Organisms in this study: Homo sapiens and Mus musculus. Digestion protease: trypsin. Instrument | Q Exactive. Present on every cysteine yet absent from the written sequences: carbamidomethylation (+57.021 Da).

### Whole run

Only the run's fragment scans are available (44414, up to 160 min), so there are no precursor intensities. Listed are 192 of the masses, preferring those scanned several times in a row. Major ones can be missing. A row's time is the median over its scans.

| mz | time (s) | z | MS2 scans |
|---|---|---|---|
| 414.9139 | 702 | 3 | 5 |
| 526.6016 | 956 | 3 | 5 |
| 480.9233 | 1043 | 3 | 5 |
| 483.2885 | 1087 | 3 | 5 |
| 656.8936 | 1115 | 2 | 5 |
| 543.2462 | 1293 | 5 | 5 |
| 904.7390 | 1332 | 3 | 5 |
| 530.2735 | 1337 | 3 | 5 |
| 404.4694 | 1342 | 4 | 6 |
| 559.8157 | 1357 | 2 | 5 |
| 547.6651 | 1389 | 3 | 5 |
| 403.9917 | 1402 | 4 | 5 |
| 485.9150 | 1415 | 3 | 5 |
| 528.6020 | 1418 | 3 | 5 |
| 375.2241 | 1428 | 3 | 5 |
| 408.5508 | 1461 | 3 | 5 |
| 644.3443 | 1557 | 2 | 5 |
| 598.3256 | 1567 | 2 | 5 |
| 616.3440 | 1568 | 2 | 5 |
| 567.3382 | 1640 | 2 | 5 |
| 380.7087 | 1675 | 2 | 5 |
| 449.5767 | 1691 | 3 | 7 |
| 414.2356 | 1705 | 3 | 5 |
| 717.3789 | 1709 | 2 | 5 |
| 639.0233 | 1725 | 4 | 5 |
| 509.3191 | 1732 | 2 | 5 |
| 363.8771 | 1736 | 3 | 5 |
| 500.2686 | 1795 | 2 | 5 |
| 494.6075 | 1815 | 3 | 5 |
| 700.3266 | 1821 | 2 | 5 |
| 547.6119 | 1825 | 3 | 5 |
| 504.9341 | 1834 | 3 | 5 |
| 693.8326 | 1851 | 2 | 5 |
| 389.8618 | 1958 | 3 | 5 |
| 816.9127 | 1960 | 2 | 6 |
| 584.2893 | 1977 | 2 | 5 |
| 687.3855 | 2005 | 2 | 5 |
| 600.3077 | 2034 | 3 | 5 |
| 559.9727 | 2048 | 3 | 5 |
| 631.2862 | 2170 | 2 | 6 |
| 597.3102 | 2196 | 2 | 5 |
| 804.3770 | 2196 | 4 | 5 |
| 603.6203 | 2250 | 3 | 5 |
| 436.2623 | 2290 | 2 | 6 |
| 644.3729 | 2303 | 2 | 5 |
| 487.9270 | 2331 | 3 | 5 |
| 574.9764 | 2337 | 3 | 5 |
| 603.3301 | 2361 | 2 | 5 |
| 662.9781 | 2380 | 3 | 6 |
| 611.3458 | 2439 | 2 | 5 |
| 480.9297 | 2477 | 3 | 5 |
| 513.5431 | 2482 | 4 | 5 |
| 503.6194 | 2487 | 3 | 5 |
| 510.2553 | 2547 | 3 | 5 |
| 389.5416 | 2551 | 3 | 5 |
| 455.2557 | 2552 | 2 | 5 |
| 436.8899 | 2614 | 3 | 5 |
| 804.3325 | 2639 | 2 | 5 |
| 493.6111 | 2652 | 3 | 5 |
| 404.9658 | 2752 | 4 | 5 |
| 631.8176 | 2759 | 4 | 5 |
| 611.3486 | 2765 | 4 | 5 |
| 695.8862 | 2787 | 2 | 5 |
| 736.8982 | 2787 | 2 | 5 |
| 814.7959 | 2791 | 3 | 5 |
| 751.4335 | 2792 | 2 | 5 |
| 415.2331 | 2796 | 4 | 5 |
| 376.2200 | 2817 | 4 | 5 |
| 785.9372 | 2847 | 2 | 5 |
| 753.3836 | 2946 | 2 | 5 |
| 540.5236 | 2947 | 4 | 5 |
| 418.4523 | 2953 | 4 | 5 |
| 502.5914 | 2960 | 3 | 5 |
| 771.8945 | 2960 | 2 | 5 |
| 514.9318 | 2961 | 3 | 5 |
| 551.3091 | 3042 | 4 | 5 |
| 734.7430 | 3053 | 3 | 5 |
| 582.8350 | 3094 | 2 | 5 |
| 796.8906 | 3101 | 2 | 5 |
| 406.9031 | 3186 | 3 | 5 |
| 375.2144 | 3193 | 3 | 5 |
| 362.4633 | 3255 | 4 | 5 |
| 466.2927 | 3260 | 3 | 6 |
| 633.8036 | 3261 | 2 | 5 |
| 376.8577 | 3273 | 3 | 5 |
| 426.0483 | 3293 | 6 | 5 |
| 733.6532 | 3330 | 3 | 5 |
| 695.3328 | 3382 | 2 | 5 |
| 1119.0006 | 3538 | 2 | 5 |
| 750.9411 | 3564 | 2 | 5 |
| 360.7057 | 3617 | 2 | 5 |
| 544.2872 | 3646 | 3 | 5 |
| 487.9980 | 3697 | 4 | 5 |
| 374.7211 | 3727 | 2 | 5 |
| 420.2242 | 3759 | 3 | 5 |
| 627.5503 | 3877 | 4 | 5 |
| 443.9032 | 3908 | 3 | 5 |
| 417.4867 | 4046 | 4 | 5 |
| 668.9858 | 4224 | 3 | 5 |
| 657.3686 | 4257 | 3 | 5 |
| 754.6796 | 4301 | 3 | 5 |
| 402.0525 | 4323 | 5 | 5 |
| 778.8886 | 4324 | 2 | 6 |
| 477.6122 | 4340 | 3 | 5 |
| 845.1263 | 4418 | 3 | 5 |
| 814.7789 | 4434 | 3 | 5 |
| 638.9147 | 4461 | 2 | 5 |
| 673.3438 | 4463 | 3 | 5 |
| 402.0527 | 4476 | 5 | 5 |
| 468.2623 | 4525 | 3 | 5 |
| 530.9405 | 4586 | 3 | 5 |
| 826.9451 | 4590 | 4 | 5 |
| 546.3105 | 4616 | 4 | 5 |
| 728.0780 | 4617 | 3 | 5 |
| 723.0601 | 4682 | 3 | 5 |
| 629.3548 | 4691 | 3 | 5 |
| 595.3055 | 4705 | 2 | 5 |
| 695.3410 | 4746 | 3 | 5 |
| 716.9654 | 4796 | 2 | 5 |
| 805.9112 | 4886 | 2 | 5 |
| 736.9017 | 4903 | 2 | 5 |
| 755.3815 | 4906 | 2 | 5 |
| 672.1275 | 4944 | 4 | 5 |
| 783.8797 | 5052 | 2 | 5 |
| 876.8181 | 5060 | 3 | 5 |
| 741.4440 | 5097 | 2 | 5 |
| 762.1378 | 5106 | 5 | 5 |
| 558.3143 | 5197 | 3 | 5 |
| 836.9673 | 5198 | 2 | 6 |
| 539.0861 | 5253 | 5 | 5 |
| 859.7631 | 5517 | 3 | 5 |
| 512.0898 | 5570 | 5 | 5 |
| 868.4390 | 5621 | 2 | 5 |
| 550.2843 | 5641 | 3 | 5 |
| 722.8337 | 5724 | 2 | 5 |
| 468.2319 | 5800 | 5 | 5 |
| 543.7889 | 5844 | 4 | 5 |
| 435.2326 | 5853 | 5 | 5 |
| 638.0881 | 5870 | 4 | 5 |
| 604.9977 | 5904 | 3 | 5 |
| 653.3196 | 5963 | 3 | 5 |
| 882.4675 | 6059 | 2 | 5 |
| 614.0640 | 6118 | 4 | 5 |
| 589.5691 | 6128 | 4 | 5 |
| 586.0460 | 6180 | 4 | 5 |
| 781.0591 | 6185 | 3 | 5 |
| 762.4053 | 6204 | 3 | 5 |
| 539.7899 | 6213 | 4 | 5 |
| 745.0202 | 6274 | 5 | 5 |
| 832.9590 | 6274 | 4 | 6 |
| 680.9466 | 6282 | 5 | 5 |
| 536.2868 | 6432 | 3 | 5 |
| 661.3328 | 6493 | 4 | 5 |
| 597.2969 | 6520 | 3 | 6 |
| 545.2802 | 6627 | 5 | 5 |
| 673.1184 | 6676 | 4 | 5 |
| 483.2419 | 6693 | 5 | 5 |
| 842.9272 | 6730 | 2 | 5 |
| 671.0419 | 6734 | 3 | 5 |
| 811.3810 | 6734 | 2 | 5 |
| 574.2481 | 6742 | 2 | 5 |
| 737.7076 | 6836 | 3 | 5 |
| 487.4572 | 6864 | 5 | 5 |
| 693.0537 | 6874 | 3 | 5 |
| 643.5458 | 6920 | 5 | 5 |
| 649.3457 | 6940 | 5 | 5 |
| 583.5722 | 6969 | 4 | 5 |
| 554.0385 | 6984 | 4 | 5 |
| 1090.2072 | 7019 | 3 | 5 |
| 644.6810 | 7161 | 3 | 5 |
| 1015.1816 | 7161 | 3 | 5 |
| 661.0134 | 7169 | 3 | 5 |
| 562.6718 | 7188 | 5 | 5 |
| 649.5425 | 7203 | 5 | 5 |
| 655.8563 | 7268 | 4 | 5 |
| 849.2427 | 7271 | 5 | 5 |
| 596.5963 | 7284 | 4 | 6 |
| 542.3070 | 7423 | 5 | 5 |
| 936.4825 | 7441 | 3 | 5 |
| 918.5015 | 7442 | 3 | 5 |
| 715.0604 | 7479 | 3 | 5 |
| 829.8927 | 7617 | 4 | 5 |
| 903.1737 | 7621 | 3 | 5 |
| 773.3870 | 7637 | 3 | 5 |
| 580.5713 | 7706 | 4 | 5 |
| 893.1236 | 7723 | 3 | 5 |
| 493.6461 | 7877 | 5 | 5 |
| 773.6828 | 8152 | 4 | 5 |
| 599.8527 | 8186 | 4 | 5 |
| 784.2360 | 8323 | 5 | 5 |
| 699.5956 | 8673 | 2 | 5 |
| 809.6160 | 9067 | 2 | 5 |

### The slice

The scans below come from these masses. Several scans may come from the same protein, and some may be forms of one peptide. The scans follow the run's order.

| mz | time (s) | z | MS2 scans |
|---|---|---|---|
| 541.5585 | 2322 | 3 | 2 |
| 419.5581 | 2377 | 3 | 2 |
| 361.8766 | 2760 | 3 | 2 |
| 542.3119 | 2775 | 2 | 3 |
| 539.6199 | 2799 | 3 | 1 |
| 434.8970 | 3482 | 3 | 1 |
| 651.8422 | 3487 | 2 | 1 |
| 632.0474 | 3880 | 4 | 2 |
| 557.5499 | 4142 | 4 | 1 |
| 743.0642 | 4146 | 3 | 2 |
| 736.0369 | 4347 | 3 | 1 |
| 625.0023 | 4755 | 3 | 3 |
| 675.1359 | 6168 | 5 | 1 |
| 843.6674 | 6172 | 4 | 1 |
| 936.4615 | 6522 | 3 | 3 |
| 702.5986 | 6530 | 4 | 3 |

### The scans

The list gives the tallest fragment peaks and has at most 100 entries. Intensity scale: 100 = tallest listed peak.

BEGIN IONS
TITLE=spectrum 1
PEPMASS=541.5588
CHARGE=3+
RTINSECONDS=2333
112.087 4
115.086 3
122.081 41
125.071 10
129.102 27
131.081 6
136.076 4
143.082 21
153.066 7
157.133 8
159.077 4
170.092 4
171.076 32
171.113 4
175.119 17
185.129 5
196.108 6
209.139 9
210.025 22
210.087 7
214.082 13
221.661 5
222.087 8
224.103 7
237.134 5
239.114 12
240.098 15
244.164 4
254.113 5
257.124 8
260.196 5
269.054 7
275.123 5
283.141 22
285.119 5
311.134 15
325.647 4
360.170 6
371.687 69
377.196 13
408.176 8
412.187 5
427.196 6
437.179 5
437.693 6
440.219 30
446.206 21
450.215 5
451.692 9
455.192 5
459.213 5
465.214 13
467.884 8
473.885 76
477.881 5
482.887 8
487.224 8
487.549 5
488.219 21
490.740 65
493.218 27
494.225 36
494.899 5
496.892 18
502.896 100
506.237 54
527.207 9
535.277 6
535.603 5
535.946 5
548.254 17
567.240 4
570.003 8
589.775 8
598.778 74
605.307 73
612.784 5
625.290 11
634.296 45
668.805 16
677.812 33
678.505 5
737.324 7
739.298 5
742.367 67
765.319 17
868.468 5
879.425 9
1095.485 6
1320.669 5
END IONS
Candidate peptides: unknown

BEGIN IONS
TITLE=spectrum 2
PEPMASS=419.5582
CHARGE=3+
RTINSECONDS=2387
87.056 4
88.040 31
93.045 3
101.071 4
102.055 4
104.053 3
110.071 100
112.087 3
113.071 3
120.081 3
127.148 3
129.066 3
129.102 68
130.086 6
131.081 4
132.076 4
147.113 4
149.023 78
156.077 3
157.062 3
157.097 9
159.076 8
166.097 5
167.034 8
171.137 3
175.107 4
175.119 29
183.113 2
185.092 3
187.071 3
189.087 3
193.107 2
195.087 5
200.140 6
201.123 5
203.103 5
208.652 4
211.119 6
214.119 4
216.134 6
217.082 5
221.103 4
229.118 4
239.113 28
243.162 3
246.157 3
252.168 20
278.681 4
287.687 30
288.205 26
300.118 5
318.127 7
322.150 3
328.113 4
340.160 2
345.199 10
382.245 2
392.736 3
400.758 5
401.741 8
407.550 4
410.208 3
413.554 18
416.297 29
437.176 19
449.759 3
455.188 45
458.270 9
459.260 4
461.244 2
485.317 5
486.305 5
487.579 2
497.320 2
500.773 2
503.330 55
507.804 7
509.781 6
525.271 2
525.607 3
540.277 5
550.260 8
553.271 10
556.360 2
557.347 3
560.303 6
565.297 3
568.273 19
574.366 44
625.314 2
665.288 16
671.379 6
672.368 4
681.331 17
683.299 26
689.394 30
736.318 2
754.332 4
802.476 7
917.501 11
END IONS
Candidate peptides:
1. HTTDLDASKIR [very strong]
Source protein: Creatine kinase U-type, mitochondrial (CKMT1A, P12532) (or a close relative)
Fragment annotation:
  88.040 imm D
  110.071 imm H
  112.087 imm R-NH3
  131.081 internal AS-CO
  159.076 internal AS
  175.107 internal TT-CO
  175.119 y1
  185.092 internal TT-H2O
  187.071 internal DA
  189.087 internal TD-CO
  200.140 y3-NH3^2
  201.123 internal DL-CO
  203.103 internal TT
  208.652 y3^2
  211.119 a2
  216.134 internal SK
  217.082 internal TD
  221.103 b2-H2O
  229.118 internal DL
  239.113 b2
  243.162 y4-H2O^2
  252.168 y4^2
  278.681 y5-H2O^2
  287.687 y5^2
  288.205 y2
  300.118 internal TTD-H2O
  318.127 internal TTD
  322.150 b3-H2O
  340.160 b3
  345.199 y6^2
  392.736 y7-H2O^2
  401.741 y7^2
  413.554 precursor-H2O^3
  416.297 y3
  437.176 b4-H2O
  455.188 b4
  459.260 y8^2
  485.317 y4-H2O
  486.305 y4-NH3
  500.773 y9-H2O^2
  503.330 y4
  509.781 y9^2
  540.277 a5
  550.260 b5-H2O
  556.360 y5-H2O
  560.303 y10^2
  568.273 b5
  574.366 y5
  665.288 b6-H2O
  671.379 y6-H2O
  672.368 y6-NH3
  683.299 b6
  689.394 y6
  736.318 b7-H2O
  754.332 b7
  802.476 y7
  917.501 y8

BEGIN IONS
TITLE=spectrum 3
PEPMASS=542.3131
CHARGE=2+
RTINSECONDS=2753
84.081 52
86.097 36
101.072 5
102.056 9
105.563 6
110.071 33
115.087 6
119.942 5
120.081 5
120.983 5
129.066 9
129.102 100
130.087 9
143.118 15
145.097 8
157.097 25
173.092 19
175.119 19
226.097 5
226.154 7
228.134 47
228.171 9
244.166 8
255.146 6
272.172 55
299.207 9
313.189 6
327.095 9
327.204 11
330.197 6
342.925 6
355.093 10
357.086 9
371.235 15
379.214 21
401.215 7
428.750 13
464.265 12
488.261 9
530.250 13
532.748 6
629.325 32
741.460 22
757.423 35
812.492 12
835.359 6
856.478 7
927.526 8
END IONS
Candidate peptides:
1. GVAVKVEEPR [very strong]
Source protein: ADP-ribose glycohydrolase MACROD1 (MACROD1, Q9BQ69)
Fragment annotation:
  84.081 imm K-NH3
  102.056 imm E
  129.102 a2
  157.097 b2
  175.119 y1
  228.134 b3
  228.171 internal VK
  255.146 y2-NH3
  272.172 y2
  299.207 a4
  327.204 b4
  379.214 y6^2
  401.215 y3
  428.750 y7^2
  464.265 y8^2
  629.325 y5
  757.423 y6
  927.526 y8

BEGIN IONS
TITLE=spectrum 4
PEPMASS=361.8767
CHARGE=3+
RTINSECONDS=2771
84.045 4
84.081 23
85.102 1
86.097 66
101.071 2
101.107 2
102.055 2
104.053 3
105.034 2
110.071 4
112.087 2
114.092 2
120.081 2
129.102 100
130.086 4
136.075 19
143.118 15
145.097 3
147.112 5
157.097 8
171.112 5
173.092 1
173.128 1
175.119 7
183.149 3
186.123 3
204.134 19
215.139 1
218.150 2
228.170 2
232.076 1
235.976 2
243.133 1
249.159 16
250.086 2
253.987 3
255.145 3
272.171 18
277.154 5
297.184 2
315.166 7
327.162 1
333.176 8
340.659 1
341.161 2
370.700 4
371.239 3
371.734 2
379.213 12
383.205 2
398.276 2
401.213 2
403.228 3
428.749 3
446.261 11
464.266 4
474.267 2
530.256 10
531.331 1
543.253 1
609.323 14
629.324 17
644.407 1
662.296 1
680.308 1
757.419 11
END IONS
The same neutral mass as scan 3, in a different charge state and at about the same time. The peaks in common include scan 3's y1, y2, y3, y5, y6, y6^2, y7^2 and y8^2.
Candidate peptides:
1. GVAVKVEEPR [very strong]
Source protein: ADP-ribose glycohydrolase MACROD1 (MACROD1, Q9BQ69)
Fragment annotation:
  84.045 imm E-H2O
  84.081 imm K-NH3
  101.107 imm K
  102.055 imm E
  112.087 imm R-NH3
  129.102 a2
  143.118 internal VA-CO
  157.097 b2
  171.112 internal VA
  175.119 y1
  228.170 internal VK
  255.145 y2-NH3
  272.171 y2
  315.166 y5^2
  370.700 y6-NH3^2
  379.213 y6^2
  383.205 y3-H2O
  398.276 internal VAVK
  401.213 y3
  428.749 y7^2
  464.266 y8^2
  530.256 y4
  629.324 y5
  757.419 y6

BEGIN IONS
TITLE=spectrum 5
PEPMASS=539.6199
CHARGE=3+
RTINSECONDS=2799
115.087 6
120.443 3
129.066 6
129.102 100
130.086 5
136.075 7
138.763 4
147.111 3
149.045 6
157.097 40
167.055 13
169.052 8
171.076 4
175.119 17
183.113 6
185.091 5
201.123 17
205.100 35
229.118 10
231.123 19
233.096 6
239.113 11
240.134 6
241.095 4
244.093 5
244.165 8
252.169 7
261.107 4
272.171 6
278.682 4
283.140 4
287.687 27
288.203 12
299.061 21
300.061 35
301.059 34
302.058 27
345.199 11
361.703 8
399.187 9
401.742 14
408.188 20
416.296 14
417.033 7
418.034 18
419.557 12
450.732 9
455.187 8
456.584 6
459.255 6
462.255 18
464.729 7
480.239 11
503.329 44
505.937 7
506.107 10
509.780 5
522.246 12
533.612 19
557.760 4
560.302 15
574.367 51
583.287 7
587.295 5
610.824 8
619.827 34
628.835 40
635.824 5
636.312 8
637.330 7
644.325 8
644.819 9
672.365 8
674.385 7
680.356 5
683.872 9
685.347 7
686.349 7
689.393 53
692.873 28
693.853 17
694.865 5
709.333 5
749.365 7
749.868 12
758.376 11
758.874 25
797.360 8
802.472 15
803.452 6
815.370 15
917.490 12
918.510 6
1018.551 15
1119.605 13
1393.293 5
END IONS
Relative to scan 2, this peptide measures about 360.19 Da heavier. Recurring here: that scan's y5^2, y6, y6^2, y7, y7^2, y8^2, y9^2 and y10^2. Moved by the same mass: scan 2's b4 to 815.370 (b7 here).
Candidate peptides:
1. TMKHTTDLDASKIR [very strong]
Source protein: Creatine kinase U-type, mitochondrial (CKMT1A, P12532) (or a close relative)
Fragment annotation:
  175.119 y1
  201.123 internal DL-CO
  205.100 a2
  229.118 internal DL
  233.096 b2
  239.113 internal HT
  252.169 y4^2
  278.682 y5-H2O^2
  287.687 y5^2
  288.203 y2
  345.199 y6^2
  399.187 b7-H2O^2
  401.742 y7^2
  408.188 b7^2
  416.296 y3
  419.557 y11^3
  455.187 internal HTTD
  459.255 y8^2
  462.255 y12^3
  464.729 b8^2
  480.239 b4-H2O
  503.329 y4
  505.937 y13^3
  509.780 y9^2
  522.246 b9^2
  533.612 precursor-H2O^3
  557.760 b10^2
  560.302 y10^2
  574.367 y5
  619.827 y11-H2O^2
  628.835 y11^2
  672.365 y6-NH3
  683.872 y12-H2O^2
  689.393 y6
  692.873 y12^2
  797.360 b7-H2O
  802.472 y7
  815.370 b7
  1018.551 y9
  1119.605 y10

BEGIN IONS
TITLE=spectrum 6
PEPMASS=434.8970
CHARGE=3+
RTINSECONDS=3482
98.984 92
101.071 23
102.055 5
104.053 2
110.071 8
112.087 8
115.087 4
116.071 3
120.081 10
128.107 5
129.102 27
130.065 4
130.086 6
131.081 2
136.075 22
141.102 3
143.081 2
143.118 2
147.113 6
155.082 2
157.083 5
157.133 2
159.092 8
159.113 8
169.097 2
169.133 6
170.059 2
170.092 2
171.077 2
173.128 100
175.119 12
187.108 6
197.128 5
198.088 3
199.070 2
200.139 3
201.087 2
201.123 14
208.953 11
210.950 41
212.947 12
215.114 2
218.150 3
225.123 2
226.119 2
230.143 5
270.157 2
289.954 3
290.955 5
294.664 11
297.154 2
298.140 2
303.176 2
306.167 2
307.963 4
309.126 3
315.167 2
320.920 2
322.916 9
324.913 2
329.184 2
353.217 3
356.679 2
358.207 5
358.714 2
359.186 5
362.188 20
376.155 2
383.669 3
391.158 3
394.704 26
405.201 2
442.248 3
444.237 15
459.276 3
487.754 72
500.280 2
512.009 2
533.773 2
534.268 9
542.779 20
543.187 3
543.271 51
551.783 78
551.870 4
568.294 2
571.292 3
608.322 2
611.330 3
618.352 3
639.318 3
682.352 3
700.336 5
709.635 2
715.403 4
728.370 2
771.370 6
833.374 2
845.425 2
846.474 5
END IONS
Candidate peptides:
1. SLQSVAEERAGR [very strong]
Source protein: Large ribosomal subunit protein eL15 (RPL15, P61313)
Fragment annotation:
  101.071 imm Q
  102.055 imm E
  112.087 imm R-NH3
  159.113 internal SV-CO
  169.097 internal SV-H2O
  173.128 a2
  175.119 y1
  187.108 internal SV
  201.087 internal AE
  201.123 b2
  215.114 y2-NH3
  230.143 y4^2
  294.664 y5^2
  297.154 internal QSV-H2O
  303.176 y3
  315.167 internal QSV
  329.184 b3
  359.186 y6^2
  394.704 y7^2
  442.248 y4-NH3
  444.237 y8^2
  459.276 y4
  487.754 y9^2
  542.779 y10-H2O^2
  543.271 y10-NH3^2
  551.783 y10^2
  571.292 y5-NH3
  608.322 y11^2
  700.336 y6-NH3
  771.370 y7-NH3

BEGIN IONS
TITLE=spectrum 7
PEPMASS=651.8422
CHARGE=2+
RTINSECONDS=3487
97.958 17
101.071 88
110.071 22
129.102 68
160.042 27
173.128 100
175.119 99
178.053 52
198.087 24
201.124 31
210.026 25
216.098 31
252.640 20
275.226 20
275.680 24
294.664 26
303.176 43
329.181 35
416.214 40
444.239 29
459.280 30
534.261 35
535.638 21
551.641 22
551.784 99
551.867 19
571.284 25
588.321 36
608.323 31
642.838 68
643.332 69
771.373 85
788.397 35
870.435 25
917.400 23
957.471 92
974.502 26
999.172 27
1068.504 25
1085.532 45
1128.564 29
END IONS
Same neutral mass as scan 6, in a different charge state and at about the same time. Shared peaks include scan 6's b2, b3, y1, y3, y4, y8^2, y10^2 and y11^2.
Candidate peptides:
1. SLQSVAEERAGR [very strong]
Source protein: Large ribosomal subunit protein eL15 (RPL15, P61313)
Fragment annotation:
  101.071 imm Q
  173.128 a2
  175.119 y1
  198.087 internal QS-H2O
  201.124 b2
  216.098 internal QS
  303.176 y3
  329.181 b3
  416.214 b4
  444.239 y8^2
  459.280 y4
  551.784 y10^2
  588.321 y5
  608.323 y11^2
  642.838 precursor-H2O^2
  643.332 precursor-NH3^2
  771.373 y7-NH3
  788.397 y7
  870.435 y8-NH3
  957.471 y9-NH3
  974.502 y9
  1085.532 y10-NH3
  1128.564 b11

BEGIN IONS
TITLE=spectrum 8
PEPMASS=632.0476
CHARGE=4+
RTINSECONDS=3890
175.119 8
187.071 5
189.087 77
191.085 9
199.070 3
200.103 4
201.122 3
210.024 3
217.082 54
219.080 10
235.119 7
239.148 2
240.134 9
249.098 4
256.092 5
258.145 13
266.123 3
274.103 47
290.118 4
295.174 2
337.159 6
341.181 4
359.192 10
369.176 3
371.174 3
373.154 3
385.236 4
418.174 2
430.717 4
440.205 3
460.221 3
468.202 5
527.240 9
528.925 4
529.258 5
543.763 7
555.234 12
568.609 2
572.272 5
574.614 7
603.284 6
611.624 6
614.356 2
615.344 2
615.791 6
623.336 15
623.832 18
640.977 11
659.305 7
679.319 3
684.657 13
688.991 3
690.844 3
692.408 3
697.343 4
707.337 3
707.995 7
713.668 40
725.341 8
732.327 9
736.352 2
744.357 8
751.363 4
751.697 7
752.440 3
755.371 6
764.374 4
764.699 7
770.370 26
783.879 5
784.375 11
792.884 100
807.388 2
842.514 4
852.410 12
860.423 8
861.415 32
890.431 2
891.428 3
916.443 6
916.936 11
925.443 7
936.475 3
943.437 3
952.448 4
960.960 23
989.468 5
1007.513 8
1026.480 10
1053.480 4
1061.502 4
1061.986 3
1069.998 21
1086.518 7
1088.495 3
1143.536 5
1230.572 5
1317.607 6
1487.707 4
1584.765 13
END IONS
Candidate peptides:
1. SEGLSMAQHPGLSSGPEKERQNEG [very strong]
Source protein: rRNA methyltransferase 1, mitochondrial (MRM1, Q6IN84)
Fragment annotation:
  187.071 y2-H2O
  189.087 a2
  191.085 internal SM-CO
  199.070 b2-H2O
  200.103 internal AQ
  201.122 internal LS
  217.082 b2
  219.080 internal SM
  235.119 internal HP
  240.134 internal EK-H2O
  256.092 b3-H2O
  258.145 internal EK
  266.123 internal QH
  274.103 b3
  290.118 internal SMA
  337.159 internal AQH
  369.176 b4-H2O
  418.174 internal SMAQ
  430.717 y7^2
  468.202 internal MAQH
  528.925 y15^3
  529.258 y15^3+i
  543.763 y9^2
  572.272 y10^2
  574.614 y16^3
  603.284 y5
  615.791 y11^2
  640.977 y18^3
  659.305 y12^2
  684.657 y19^3
  707.337 y13-NH3^2
  713.668 y20^3
  732.327 y6
  736.352 b21^3
  744.357 y14^2
  751.363 y21^3
  751.697 y21^3+i
  770.370 y22^3
  783.879 y15-H2O^2
  784.375 y15-NH3^2
  792.884 y15^2
  852.410 y16-H2O^2
  860.423 y7
  861.415 y16^2
  916.443 y17-H2O^2
  916.936 y17-NH3^2
  925.443 y17^2
  952.448 y18-NH3^2
  960.960 y18^2
  989.468 y8
  1026.480 y19^2
  1069.998 y20^2
  1086.518 y9
  1143.536 y10
  1230.572 y11
  1317.607 y12
  1487.707 y14
  1584.765 y15

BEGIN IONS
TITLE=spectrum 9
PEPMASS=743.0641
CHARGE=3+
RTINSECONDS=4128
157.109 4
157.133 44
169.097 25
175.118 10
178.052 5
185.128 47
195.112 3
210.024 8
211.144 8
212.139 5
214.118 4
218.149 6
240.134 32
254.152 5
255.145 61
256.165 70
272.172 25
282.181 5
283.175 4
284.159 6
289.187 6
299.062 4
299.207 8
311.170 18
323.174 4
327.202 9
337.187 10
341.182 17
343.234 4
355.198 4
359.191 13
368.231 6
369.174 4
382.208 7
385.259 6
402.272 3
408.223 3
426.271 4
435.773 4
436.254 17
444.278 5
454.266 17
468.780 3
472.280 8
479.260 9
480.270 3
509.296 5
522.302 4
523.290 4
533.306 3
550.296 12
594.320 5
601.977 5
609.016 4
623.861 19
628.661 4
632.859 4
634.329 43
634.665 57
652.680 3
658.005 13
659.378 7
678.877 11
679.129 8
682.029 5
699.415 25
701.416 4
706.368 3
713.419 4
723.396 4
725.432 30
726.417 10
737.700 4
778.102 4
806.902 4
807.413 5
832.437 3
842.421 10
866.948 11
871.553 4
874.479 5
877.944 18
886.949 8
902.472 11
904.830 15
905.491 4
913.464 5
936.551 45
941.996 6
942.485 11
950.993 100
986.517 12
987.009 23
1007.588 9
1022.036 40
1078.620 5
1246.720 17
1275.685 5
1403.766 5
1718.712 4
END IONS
Candidate peptides:
1. ALAAPAAEEKEEAREKMLAAK [very strong]
Source protein: Large neutral amino acids transporter small subunit 1 (SLC7A5, Q01650)
Fragment annotation:
  157.133 a2
  185.128 b2
  218.149 y2
  240.134 internal AAP
  256.165 b3
  289.187 y3
  299.207 a4
  311.170 internal AAPA
  327.202 b4
  369.174 internal PAAE
  402.272 y4
  509.296 y9^2
  533.306 y5
  866.948 y15^2
  902.472 y16^2
  913.464 b17^2
  941.996 y17-H2O^2
  942.485 y17-NH3^2
  950.993 y17^2
  986.517 y18^2
  1022.036 y19^2
  1275.685 y11
  1403.766 y12

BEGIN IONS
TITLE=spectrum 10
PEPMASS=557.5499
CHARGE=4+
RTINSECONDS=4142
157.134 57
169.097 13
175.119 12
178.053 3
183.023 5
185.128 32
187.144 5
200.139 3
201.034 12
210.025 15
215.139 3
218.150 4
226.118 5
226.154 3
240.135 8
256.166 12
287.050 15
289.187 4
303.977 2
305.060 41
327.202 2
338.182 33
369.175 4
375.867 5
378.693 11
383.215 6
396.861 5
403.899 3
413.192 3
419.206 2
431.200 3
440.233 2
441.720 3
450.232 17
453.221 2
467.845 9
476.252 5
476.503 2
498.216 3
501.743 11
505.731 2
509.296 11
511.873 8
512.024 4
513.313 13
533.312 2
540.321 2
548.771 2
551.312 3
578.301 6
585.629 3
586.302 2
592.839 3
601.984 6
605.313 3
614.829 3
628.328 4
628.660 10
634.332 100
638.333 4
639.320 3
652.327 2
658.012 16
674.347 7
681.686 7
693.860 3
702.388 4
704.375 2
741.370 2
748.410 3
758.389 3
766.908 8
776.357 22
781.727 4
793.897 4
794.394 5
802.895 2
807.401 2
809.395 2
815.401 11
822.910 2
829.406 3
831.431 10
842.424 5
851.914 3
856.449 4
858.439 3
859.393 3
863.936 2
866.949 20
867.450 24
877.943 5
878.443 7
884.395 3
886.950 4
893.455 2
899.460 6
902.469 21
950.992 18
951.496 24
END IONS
Same neutral mass as scan 9, in a different charge state and at about the same time. Recurring here: that scan's b4, y2, y3, y5, y9^2, y15^2, y16^2 and y17^2.
Candidate peptides:
1. ALAAPAAEEKEEAREKMLAAK [very strong]
Source protein: Large neutral amino acids transporter small subunit 1 (SLC7A5, Q01650)
Fragment annotation:
  157.134 a2
  169.097 internal AP
  185.128 b2
  200.139 y2-H2O
  218.150 y2
  240.135 internal AAP
  256.166 b3
  289.187 y3
  327.202 b4
  369.175 internal PAAE
  498.216 internal PAAEE
  509.296 y9^2
  533.312 y5
  578.301 y15^3
  601.984 y16^3
  634.332 y17^3
  658.012 y18^3
  681.686 y19^3
  702.388 y12^2
  758.389 y13-NH3^2
  766.908 y13^2
  822.910 y14-NH3^2
  831.431 y14^2
  858.439 y15-NH3^2
  866.949 y15^2
  867.450 y15^2+i
  893.455 y16-H2O^2
  902.469 y16^2
  950.992 y17^2
  951.496 y17^2+i

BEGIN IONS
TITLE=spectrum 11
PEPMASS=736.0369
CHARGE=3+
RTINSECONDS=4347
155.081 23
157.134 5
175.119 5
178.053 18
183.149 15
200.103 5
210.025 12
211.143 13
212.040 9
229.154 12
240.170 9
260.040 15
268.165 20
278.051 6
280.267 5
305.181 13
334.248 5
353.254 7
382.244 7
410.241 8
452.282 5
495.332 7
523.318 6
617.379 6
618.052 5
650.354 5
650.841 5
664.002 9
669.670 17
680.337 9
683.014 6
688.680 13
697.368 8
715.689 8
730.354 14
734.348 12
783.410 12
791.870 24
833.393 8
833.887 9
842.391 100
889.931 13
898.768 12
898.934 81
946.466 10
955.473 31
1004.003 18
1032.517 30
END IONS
Candidate peptides:
1. AAGPLLTDECRTLQSCKTGK [strong]
Source protein: ADP-ribose glycohydrolase MACROD1 (MACROD1, Q9BQ69)
Fragment annotation:
  155.081 internal GP
  183.149 internal PL-CO
  200.103 b3
  211.143 internal PL
  268.165 internal GPL
  305.181 y3
  382.244 a5
  410.241 b5
  495.332 a6
  523.318 b6
  669.670 y17^3
  680.337 y6
  688.680 y18^3
  730.354 precursor-NH3^3
  734.348 y12^2
  791.870 y13^2
  833.393 y14-H2O^2
  833.887 y14-NH3^2
  842.391 y14^2
  889.931 y15-H2O^2
  898.934 y15^2
  946.466 y16-H2O^2
  955.473 y16^2
  1004.003 y17^2
  1032.517 y18^2

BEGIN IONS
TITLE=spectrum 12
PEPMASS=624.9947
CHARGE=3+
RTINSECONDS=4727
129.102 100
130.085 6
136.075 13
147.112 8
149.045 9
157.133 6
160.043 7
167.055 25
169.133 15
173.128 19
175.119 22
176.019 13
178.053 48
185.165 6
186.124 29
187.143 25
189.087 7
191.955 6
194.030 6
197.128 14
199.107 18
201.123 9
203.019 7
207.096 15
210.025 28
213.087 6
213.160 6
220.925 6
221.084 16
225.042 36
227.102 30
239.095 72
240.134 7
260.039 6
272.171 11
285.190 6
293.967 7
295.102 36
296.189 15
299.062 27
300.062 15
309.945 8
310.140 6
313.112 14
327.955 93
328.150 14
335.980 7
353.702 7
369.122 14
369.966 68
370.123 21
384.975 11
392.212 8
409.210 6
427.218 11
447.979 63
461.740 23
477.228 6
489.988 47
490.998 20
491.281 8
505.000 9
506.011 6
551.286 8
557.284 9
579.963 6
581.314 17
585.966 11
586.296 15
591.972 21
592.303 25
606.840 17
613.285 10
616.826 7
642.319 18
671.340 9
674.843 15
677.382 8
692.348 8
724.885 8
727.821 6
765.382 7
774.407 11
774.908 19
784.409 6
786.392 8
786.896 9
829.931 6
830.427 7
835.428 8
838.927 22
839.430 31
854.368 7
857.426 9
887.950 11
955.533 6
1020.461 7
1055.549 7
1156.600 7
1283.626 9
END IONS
Candidate peptides:
1. VPETVADARQSIDVGKTS [strong]
Source protein: Adrenodoxin, mitochondrial (FDX1, P10109)
Fragment annotation:
  169.133 a2
  189.087 y2-H2O
  197.128 b2
  207.096 y2
  392.212 y4
  409.210 b4-H2O
  427.218 b4
  461.740 b9-NH3^2
  491.281 y5
  581.314 y11^2
  591.972 y17^3
  592.303 y17^3+i
  765.382 b8-H2O
  774.407 y15^2
  774.908 y15^2+i
  829.931 y16-H2O^2
  830.427 y16-H2O^2+i
  838.927 y16^2
  839.430 y16^2+i

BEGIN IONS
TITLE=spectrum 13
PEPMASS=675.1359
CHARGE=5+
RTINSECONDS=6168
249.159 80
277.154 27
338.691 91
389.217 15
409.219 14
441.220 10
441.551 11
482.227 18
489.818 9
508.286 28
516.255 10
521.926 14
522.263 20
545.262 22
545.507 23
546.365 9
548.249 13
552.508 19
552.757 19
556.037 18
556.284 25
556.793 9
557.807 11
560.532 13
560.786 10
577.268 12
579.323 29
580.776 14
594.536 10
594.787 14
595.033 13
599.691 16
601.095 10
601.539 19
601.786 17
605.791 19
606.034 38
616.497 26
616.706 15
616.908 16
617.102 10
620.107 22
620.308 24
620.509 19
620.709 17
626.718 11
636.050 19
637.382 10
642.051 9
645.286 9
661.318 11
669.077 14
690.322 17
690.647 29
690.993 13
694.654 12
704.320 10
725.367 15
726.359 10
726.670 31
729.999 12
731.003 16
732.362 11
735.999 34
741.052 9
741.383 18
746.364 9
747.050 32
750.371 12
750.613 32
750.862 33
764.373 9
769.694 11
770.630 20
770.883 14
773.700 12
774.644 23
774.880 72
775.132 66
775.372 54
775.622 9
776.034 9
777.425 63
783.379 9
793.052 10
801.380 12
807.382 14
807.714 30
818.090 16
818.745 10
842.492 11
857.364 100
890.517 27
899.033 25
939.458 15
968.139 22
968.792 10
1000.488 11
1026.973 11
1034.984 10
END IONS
Candidate peptides:
1. LYPPSAEYPDLRKHNNCMASHLTPAVYAR [strong]
Source protein: Creatine kinase U-type, mitochondrial (CKMT1A, P12532) (or a close relative)
Fragment annotation:
  249.159 a2
  277.154 b2
  338.691 y6^2
  389.217 y7^2
  409.219 y3
  482.227 internal PPSAE
  508.286 y4
  557.807 y10^2
  579.323 y5
  645.286 internal PPSAEY
  747.050 y19^3
  777.425 y7
  890.517 y8
  939.458 b16-H2O^2
  1000.488 b9-H2O

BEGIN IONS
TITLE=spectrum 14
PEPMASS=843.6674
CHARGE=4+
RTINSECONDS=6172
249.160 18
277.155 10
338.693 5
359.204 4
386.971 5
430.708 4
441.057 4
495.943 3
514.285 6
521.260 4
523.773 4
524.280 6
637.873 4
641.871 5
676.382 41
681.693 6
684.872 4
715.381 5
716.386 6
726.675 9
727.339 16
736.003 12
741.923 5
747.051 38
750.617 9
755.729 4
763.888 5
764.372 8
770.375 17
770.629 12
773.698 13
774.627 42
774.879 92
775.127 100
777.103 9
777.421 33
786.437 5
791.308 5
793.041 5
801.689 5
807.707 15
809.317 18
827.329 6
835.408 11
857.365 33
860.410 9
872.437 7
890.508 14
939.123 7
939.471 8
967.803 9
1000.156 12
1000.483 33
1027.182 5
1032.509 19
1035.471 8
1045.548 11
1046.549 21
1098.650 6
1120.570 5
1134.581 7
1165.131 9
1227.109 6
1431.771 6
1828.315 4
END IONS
The same neutral mass as scan 13, at another charge and at about the same time. The peaks in common include that scan's b2, y6^2, y7, y8 and y19^3.
Candidate peptides:
1. LYPPSAEYPDLRKHNNCMASHLTPAVYAR [strong]
Source protein: Creatine kinase U-type, mitochondrial (CKMT1A, P12532) (or a close relative)
Fragment annotation:
  249.160 a2
  277.155 b2
  338.693 y6^2
  514.285 y9^2
  676.382 y6
  747.051 y19^3
  774.627 y27^4
  774.879 y27^4+i
  775.127 y27^4+2i
  777.421 y7
  890.508 y8
  939.471 b16-H2O^2
  967.803 y25^3
  1000.156 y26^3
  1000.483 b9-H2O
  1032.509 y27^3

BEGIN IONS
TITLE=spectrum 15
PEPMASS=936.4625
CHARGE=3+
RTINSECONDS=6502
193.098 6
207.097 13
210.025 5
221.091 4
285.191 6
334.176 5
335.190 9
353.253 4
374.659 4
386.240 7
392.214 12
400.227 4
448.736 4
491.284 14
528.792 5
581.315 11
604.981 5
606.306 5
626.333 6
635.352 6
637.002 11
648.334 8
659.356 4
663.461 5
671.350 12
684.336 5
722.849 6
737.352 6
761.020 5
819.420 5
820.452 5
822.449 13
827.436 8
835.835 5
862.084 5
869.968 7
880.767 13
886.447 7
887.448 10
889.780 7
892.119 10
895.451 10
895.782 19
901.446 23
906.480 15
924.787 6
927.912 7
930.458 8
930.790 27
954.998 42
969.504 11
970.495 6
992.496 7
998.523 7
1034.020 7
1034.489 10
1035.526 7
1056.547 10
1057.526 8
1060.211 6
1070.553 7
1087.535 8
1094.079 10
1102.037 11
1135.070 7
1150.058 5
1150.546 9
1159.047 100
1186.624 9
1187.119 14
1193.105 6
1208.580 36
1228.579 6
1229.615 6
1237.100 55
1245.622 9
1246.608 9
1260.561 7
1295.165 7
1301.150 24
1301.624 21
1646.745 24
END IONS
Against scan 12, this peptide measures about 934.40 Da heavier. Shared peaks include scan 12's y2, y4, y5 and y11^2.
Candidate peptides:
1. SMDNMTVRVPETVADARQSIDVGKTS [strong]
Source protein: Adrenodoxin, mitochondrial (FDX1, P10109)
Fragment annotation:
  207.097 y2
  285.191 internal VGK
  335.190 y3
  386.240 internal VGKT
  392.214 y4
  491.284 y5
  581.315 y11^2
  606.306 y6
  887.448 y17^2
  930.458 precursor-H2O^3
  930.790 precursor-NH3^3
  1034.489 b9
  1150.058 b21-H2O^2
  1150.546 b21-NH3^2
  1159.047 b21^2
  1208.580 b22^2
  1228.579 b23-NH3^2
  1237.100 b23^2
  1260.561 b11
  1295.165 y24^2
  1301.150 b24^2
  1646.745 b15

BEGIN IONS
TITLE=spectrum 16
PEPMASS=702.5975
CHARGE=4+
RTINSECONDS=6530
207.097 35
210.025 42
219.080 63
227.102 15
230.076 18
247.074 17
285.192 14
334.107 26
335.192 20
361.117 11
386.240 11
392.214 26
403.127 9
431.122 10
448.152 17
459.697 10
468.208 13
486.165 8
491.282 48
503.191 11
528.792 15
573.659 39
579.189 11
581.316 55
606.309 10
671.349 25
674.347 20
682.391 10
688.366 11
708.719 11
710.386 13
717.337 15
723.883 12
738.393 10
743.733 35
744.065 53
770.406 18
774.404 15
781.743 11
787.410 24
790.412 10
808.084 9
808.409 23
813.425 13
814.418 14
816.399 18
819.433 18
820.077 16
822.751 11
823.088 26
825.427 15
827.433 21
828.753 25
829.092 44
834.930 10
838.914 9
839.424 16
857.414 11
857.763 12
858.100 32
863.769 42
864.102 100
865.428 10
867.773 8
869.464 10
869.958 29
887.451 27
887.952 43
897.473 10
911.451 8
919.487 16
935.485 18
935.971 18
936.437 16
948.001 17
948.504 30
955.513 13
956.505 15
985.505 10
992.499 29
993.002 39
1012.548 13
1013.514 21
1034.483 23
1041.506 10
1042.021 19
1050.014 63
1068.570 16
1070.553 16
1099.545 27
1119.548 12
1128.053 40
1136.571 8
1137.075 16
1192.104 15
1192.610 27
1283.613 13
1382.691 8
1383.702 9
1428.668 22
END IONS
Same neutral mass as scan 15, in a different charge state and at about the same time. Shared peaks include scan 15's b9, y2, y3, y4, y5, y6, y11^2 and y17^2.
Candidate peptides:
1. SMDNMTVRVPETVADARQSIDVGKTS [very strong]
Source protein: Adrenodoxin, mitochondrial (FDX1, P10109)
Fragment annotation:
  207.097 y2
  219.080 b2
  285.192 internal VGK
  334.107 b3
  335.192 y3
  361.117 internal MDN
  386.240 internal VGKT
  392.214 y4
  431.122 b4-NH3
  448.152 b4
  459.697 b8-NH3^2
  468.208 b8^2
  491.282 y5
  579.189 b5
  581.316 y11^2
  606.309 y6
  674.347 y13^2
  723.883 y14^2
  743.733 y21^3
  744.065 y21^3+i
  774.404 y15^2
  787.410 y22^3
  825.427 y23^3
  863.769 y24^3
  864.102 y24^3+i
  887.451 y17^2
  887.952 y17^2+i
  1034.483 b9

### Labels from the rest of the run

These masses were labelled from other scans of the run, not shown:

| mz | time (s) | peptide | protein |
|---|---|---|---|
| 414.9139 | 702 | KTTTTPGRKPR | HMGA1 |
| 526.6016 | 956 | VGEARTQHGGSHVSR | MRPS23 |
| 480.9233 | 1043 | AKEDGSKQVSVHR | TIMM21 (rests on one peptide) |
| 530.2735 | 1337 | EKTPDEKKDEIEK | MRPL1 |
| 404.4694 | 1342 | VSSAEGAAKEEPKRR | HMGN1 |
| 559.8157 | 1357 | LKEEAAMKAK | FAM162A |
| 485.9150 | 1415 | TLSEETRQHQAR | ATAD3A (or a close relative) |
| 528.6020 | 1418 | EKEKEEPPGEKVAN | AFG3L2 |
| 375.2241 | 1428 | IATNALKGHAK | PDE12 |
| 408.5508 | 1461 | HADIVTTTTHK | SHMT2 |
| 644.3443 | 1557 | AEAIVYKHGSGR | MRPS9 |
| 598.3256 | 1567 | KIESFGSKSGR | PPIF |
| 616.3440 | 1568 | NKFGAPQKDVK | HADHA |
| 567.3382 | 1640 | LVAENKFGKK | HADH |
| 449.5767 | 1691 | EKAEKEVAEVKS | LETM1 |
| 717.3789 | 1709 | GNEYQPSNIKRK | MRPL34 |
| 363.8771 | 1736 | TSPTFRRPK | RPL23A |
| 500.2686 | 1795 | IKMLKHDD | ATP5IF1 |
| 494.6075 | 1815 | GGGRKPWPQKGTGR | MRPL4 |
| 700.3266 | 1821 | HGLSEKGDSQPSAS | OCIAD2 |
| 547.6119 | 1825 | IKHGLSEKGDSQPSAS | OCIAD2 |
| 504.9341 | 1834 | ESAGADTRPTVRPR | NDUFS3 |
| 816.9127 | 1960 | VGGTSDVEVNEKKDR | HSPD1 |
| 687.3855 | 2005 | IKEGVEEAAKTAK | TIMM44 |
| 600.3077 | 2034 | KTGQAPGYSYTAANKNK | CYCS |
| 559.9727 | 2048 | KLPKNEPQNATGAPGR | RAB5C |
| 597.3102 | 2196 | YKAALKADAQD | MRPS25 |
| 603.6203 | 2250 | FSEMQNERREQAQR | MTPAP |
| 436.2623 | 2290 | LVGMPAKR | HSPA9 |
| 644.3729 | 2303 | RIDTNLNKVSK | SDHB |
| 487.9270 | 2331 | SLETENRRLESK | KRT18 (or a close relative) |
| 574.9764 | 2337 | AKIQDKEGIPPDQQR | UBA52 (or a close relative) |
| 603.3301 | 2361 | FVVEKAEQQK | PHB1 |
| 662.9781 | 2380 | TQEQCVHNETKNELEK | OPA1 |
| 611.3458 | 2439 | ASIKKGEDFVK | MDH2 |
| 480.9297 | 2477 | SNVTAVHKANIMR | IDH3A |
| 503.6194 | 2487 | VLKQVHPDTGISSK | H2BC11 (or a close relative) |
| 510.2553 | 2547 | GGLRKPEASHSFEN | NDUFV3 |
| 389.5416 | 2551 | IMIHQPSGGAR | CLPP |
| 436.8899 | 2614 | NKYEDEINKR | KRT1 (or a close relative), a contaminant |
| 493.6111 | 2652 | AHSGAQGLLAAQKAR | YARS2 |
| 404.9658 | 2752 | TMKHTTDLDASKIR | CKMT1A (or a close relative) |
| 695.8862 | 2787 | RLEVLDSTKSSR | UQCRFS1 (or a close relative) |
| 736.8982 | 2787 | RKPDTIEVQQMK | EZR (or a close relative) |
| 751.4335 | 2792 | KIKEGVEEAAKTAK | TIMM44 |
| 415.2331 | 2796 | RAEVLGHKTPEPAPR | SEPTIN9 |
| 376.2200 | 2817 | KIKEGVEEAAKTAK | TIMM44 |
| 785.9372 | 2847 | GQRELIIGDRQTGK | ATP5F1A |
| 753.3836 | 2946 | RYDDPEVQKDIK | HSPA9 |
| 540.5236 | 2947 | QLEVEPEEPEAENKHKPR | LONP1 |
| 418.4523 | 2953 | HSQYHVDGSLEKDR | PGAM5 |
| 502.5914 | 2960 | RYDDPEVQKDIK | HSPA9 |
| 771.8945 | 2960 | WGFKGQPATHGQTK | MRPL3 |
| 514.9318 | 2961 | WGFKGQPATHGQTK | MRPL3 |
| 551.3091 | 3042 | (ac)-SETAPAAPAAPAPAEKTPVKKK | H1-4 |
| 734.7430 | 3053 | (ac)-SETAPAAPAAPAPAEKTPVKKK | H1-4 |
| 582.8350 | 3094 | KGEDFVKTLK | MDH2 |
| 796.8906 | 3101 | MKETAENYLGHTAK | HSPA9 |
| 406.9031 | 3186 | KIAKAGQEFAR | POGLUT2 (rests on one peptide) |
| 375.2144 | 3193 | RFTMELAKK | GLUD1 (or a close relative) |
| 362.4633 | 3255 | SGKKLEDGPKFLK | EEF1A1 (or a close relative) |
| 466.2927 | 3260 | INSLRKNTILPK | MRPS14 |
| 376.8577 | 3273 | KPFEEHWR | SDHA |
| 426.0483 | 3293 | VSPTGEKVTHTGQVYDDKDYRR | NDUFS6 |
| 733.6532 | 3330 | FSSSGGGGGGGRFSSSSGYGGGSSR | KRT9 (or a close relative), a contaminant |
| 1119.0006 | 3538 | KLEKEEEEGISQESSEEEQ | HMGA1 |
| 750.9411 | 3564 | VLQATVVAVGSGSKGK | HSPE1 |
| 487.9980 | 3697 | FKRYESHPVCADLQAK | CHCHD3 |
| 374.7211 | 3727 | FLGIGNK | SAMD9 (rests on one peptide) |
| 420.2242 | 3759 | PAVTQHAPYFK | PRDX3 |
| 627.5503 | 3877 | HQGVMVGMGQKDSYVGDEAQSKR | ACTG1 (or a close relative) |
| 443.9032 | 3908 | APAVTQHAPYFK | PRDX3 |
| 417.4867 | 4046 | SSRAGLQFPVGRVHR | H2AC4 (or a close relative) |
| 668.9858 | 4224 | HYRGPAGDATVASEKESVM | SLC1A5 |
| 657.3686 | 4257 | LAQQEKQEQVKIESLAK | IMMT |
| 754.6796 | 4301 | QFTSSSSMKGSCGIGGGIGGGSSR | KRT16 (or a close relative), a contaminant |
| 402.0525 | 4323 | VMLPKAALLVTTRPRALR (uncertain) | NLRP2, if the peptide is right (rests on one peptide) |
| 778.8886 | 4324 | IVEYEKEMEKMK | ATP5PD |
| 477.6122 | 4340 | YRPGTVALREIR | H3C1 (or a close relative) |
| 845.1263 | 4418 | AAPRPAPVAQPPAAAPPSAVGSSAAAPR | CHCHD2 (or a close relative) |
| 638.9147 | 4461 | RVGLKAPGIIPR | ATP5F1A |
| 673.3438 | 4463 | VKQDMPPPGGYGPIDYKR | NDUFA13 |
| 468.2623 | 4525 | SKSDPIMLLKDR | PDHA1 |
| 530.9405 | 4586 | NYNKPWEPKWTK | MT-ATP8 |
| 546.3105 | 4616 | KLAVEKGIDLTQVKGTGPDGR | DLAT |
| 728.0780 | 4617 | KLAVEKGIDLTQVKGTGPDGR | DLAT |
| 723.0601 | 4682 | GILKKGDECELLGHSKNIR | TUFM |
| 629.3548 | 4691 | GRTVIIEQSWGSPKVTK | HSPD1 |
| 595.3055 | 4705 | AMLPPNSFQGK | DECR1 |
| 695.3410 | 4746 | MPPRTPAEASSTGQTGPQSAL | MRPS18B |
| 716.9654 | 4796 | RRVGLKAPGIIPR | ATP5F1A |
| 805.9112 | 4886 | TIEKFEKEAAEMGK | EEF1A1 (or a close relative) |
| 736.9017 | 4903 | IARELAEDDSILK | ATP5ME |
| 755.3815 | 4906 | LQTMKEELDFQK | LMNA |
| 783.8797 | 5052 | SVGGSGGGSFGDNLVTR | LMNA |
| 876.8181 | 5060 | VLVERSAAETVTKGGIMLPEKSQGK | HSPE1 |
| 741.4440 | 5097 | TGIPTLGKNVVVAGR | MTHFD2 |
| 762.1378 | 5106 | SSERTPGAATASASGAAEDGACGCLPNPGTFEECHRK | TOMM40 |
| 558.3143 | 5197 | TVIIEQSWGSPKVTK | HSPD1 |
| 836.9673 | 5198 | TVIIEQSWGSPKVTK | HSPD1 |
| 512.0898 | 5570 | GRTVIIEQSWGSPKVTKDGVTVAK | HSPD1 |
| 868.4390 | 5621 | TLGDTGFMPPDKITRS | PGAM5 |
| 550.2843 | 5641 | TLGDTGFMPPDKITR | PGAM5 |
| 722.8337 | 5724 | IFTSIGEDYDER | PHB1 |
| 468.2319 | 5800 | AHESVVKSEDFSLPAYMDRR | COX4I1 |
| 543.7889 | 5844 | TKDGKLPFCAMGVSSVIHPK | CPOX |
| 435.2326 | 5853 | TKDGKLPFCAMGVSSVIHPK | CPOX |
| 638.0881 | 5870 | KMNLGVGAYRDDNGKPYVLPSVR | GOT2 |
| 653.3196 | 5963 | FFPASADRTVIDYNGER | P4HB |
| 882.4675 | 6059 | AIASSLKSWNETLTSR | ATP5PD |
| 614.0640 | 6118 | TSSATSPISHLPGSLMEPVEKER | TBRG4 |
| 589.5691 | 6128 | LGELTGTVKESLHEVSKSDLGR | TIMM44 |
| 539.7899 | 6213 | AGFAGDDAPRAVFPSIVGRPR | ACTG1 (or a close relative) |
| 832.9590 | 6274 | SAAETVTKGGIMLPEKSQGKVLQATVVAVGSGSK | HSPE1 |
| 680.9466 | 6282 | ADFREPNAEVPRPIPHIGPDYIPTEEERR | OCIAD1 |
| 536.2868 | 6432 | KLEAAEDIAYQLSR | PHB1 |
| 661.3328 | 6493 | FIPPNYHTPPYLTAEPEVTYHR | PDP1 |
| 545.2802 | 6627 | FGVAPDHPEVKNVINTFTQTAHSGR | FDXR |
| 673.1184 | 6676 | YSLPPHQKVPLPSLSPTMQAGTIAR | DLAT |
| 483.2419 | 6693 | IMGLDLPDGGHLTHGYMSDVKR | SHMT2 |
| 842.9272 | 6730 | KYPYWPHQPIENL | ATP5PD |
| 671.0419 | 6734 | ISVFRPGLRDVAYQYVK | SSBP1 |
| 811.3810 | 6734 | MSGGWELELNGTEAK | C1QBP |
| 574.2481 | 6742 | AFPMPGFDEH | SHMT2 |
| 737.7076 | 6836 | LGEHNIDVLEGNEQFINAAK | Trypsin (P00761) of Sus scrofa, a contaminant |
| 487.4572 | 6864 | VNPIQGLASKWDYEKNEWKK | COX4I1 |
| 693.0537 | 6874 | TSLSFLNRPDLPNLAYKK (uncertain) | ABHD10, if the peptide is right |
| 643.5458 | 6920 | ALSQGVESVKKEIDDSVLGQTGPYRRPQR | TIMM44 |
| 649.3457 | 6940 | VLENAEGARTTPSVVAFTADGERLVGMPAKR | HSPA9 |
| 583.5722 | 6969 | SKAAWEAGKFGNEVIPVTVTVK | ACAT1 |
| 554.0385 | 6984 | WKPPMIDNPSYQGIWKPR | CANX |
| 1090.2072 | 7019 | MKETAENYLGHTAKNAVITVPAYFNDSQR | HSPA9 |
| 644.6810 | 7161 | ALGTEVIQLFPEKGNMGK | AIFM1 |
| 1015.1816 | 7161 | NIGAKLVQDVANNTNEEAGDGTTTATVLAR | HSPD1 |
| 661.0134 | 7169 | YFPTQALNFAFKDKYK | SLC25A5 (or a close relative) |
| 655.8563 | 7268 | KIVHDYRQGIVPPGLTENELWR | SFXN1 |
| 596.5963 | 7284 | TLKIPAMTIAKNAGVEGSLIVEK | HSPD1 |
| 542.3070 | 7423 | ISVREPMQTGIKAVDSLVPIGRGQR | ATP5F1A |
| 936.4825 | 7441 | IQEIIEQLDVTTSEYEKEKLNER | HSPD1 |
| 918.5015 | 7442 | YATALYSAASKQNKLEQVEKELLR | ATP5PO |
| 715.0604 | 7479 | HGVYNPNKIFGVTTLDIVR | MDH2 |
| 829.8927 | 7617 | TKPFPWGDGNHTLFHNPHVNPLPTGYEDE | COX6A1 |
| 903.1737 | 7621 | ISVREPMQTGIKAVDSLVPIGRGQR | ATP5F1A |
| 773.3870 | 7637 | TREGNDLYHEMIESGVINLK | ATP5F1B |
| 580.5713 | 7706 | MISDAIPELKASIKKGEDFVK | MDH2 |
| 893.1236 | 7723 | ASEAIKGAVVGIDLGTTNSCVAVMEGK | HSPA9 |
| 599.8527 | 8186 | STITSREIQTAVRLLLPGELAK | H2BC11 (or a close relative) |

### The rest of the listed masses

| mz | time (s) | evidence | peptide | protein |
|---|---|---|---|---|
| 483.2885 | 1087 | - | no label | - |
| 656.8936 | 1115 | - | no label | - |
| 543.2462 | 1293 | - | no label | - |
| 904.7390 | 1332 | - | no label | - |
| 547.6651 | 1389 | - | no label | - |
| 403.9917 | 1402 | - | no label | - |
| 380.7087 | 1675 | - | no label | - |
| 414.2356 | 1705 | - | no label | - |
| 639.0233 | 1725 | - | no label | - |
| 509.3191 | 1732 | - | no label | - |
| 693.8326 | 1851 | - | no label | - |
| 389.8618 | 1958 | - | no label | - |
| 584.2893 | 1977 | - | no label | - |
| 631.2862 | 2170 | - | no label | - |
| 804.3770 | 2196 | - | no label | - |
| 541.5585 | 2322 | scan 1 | no label | - |
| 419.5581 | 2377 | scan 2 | HTTDLDASKIR | CKMT1A (or a close relative) |
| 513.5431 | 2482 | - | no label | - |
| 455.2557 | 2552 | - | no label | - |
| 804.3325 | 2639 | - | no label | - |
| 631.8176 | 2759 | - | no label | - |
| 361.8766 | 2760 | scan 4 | GVAVKVEEPR | MACROD1 |
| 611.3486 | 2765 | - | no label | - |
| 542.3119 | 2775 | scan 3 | GVAVKVEEPR | MACROD1 |
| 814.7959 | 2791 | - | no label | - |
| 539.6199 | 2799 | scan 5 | TMKHTTDLDASKIR | CKMT1A (or a close relative) |
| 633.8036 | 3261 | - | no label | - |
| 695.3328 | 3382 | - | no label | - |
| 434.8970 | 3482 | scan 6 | SLQSVAEERAGR | RPL15 |
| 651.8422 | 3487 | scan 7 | SLQSVAEERAGR | RPL15 |
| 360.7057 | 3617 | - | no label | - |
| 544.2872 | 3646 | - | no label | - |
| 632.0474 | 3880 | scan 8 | SEGLSMAQHPGLSSGPEKERQNEG | MRM1 |
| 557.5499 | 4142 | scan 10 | ALAAPAAEEKEEAREKMLAAK | SLC7A5 |
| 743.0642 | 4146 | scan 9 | ALAAPAAEEKEEAREKMLAAK | SLC7A5 |
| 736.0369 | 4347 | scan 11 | AAGPLLTDECRTLQSCKTGK | MACROD1 |
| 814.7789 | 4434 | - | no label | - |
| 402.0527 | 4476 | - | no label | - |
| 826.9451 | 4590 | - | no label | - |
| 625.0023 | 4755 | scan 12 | VPETVADARQSIDVGKTS | FDX1 |
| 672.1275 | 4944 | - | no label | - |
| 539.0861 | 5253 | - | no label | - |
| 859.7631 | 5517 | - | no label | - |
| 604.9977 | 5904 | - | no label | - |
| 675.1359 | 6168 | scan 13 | LYPPSAEYPDLRKHNNCMASHLTPAVYAR | CKMT1A (or a close relative) |
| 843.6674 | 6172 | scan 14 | LYPPSAEYPDLRKHNNCMASHLTPAVYAR | CKMT1A (or a close relative) |
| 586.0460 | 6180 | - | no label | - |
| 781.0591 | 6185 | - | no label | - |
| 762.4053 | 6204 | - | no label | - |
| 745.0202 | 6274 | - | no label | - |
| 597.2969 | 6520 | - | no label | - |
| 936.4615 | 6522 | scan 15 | SMDNMTVRVPETVADARQSIDVGKTS | FDX1 |
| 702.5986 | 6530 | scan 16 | SMDNMTVRVPETVADARQSIDVGKTS | FDX1 |
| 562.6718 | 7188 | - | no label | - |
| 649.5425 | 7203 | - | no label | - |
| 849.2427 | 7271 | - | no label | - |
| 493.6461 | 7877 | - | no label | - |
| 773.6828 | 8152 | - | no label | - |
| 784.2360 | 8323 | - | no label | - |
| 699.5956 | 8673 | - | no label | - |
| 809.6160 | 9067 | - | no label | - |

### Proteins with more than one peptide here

- Scans 2, 5, 13 and 14: 3 peptides of Creatine kinase U-type, mitochondrial (CKMT1A, P12532). These scans cover residues 46-74 and 137-150 of its 417 residues. Each could also come from a close relative.
- Scans 3, 4 and 11: 2 peptides of ADP-ribose glycohydrolase MACROD1 (MACROD1, Q9BQ69). These scans cover residues 134-143 and 190-209 of its 325 residues.
- Scans 12, 15 and 16: 2 peptides of Adrenodoxin, mitochondrial (FDX1, P10109). These scans cover residues 159-184 of its 184 residues.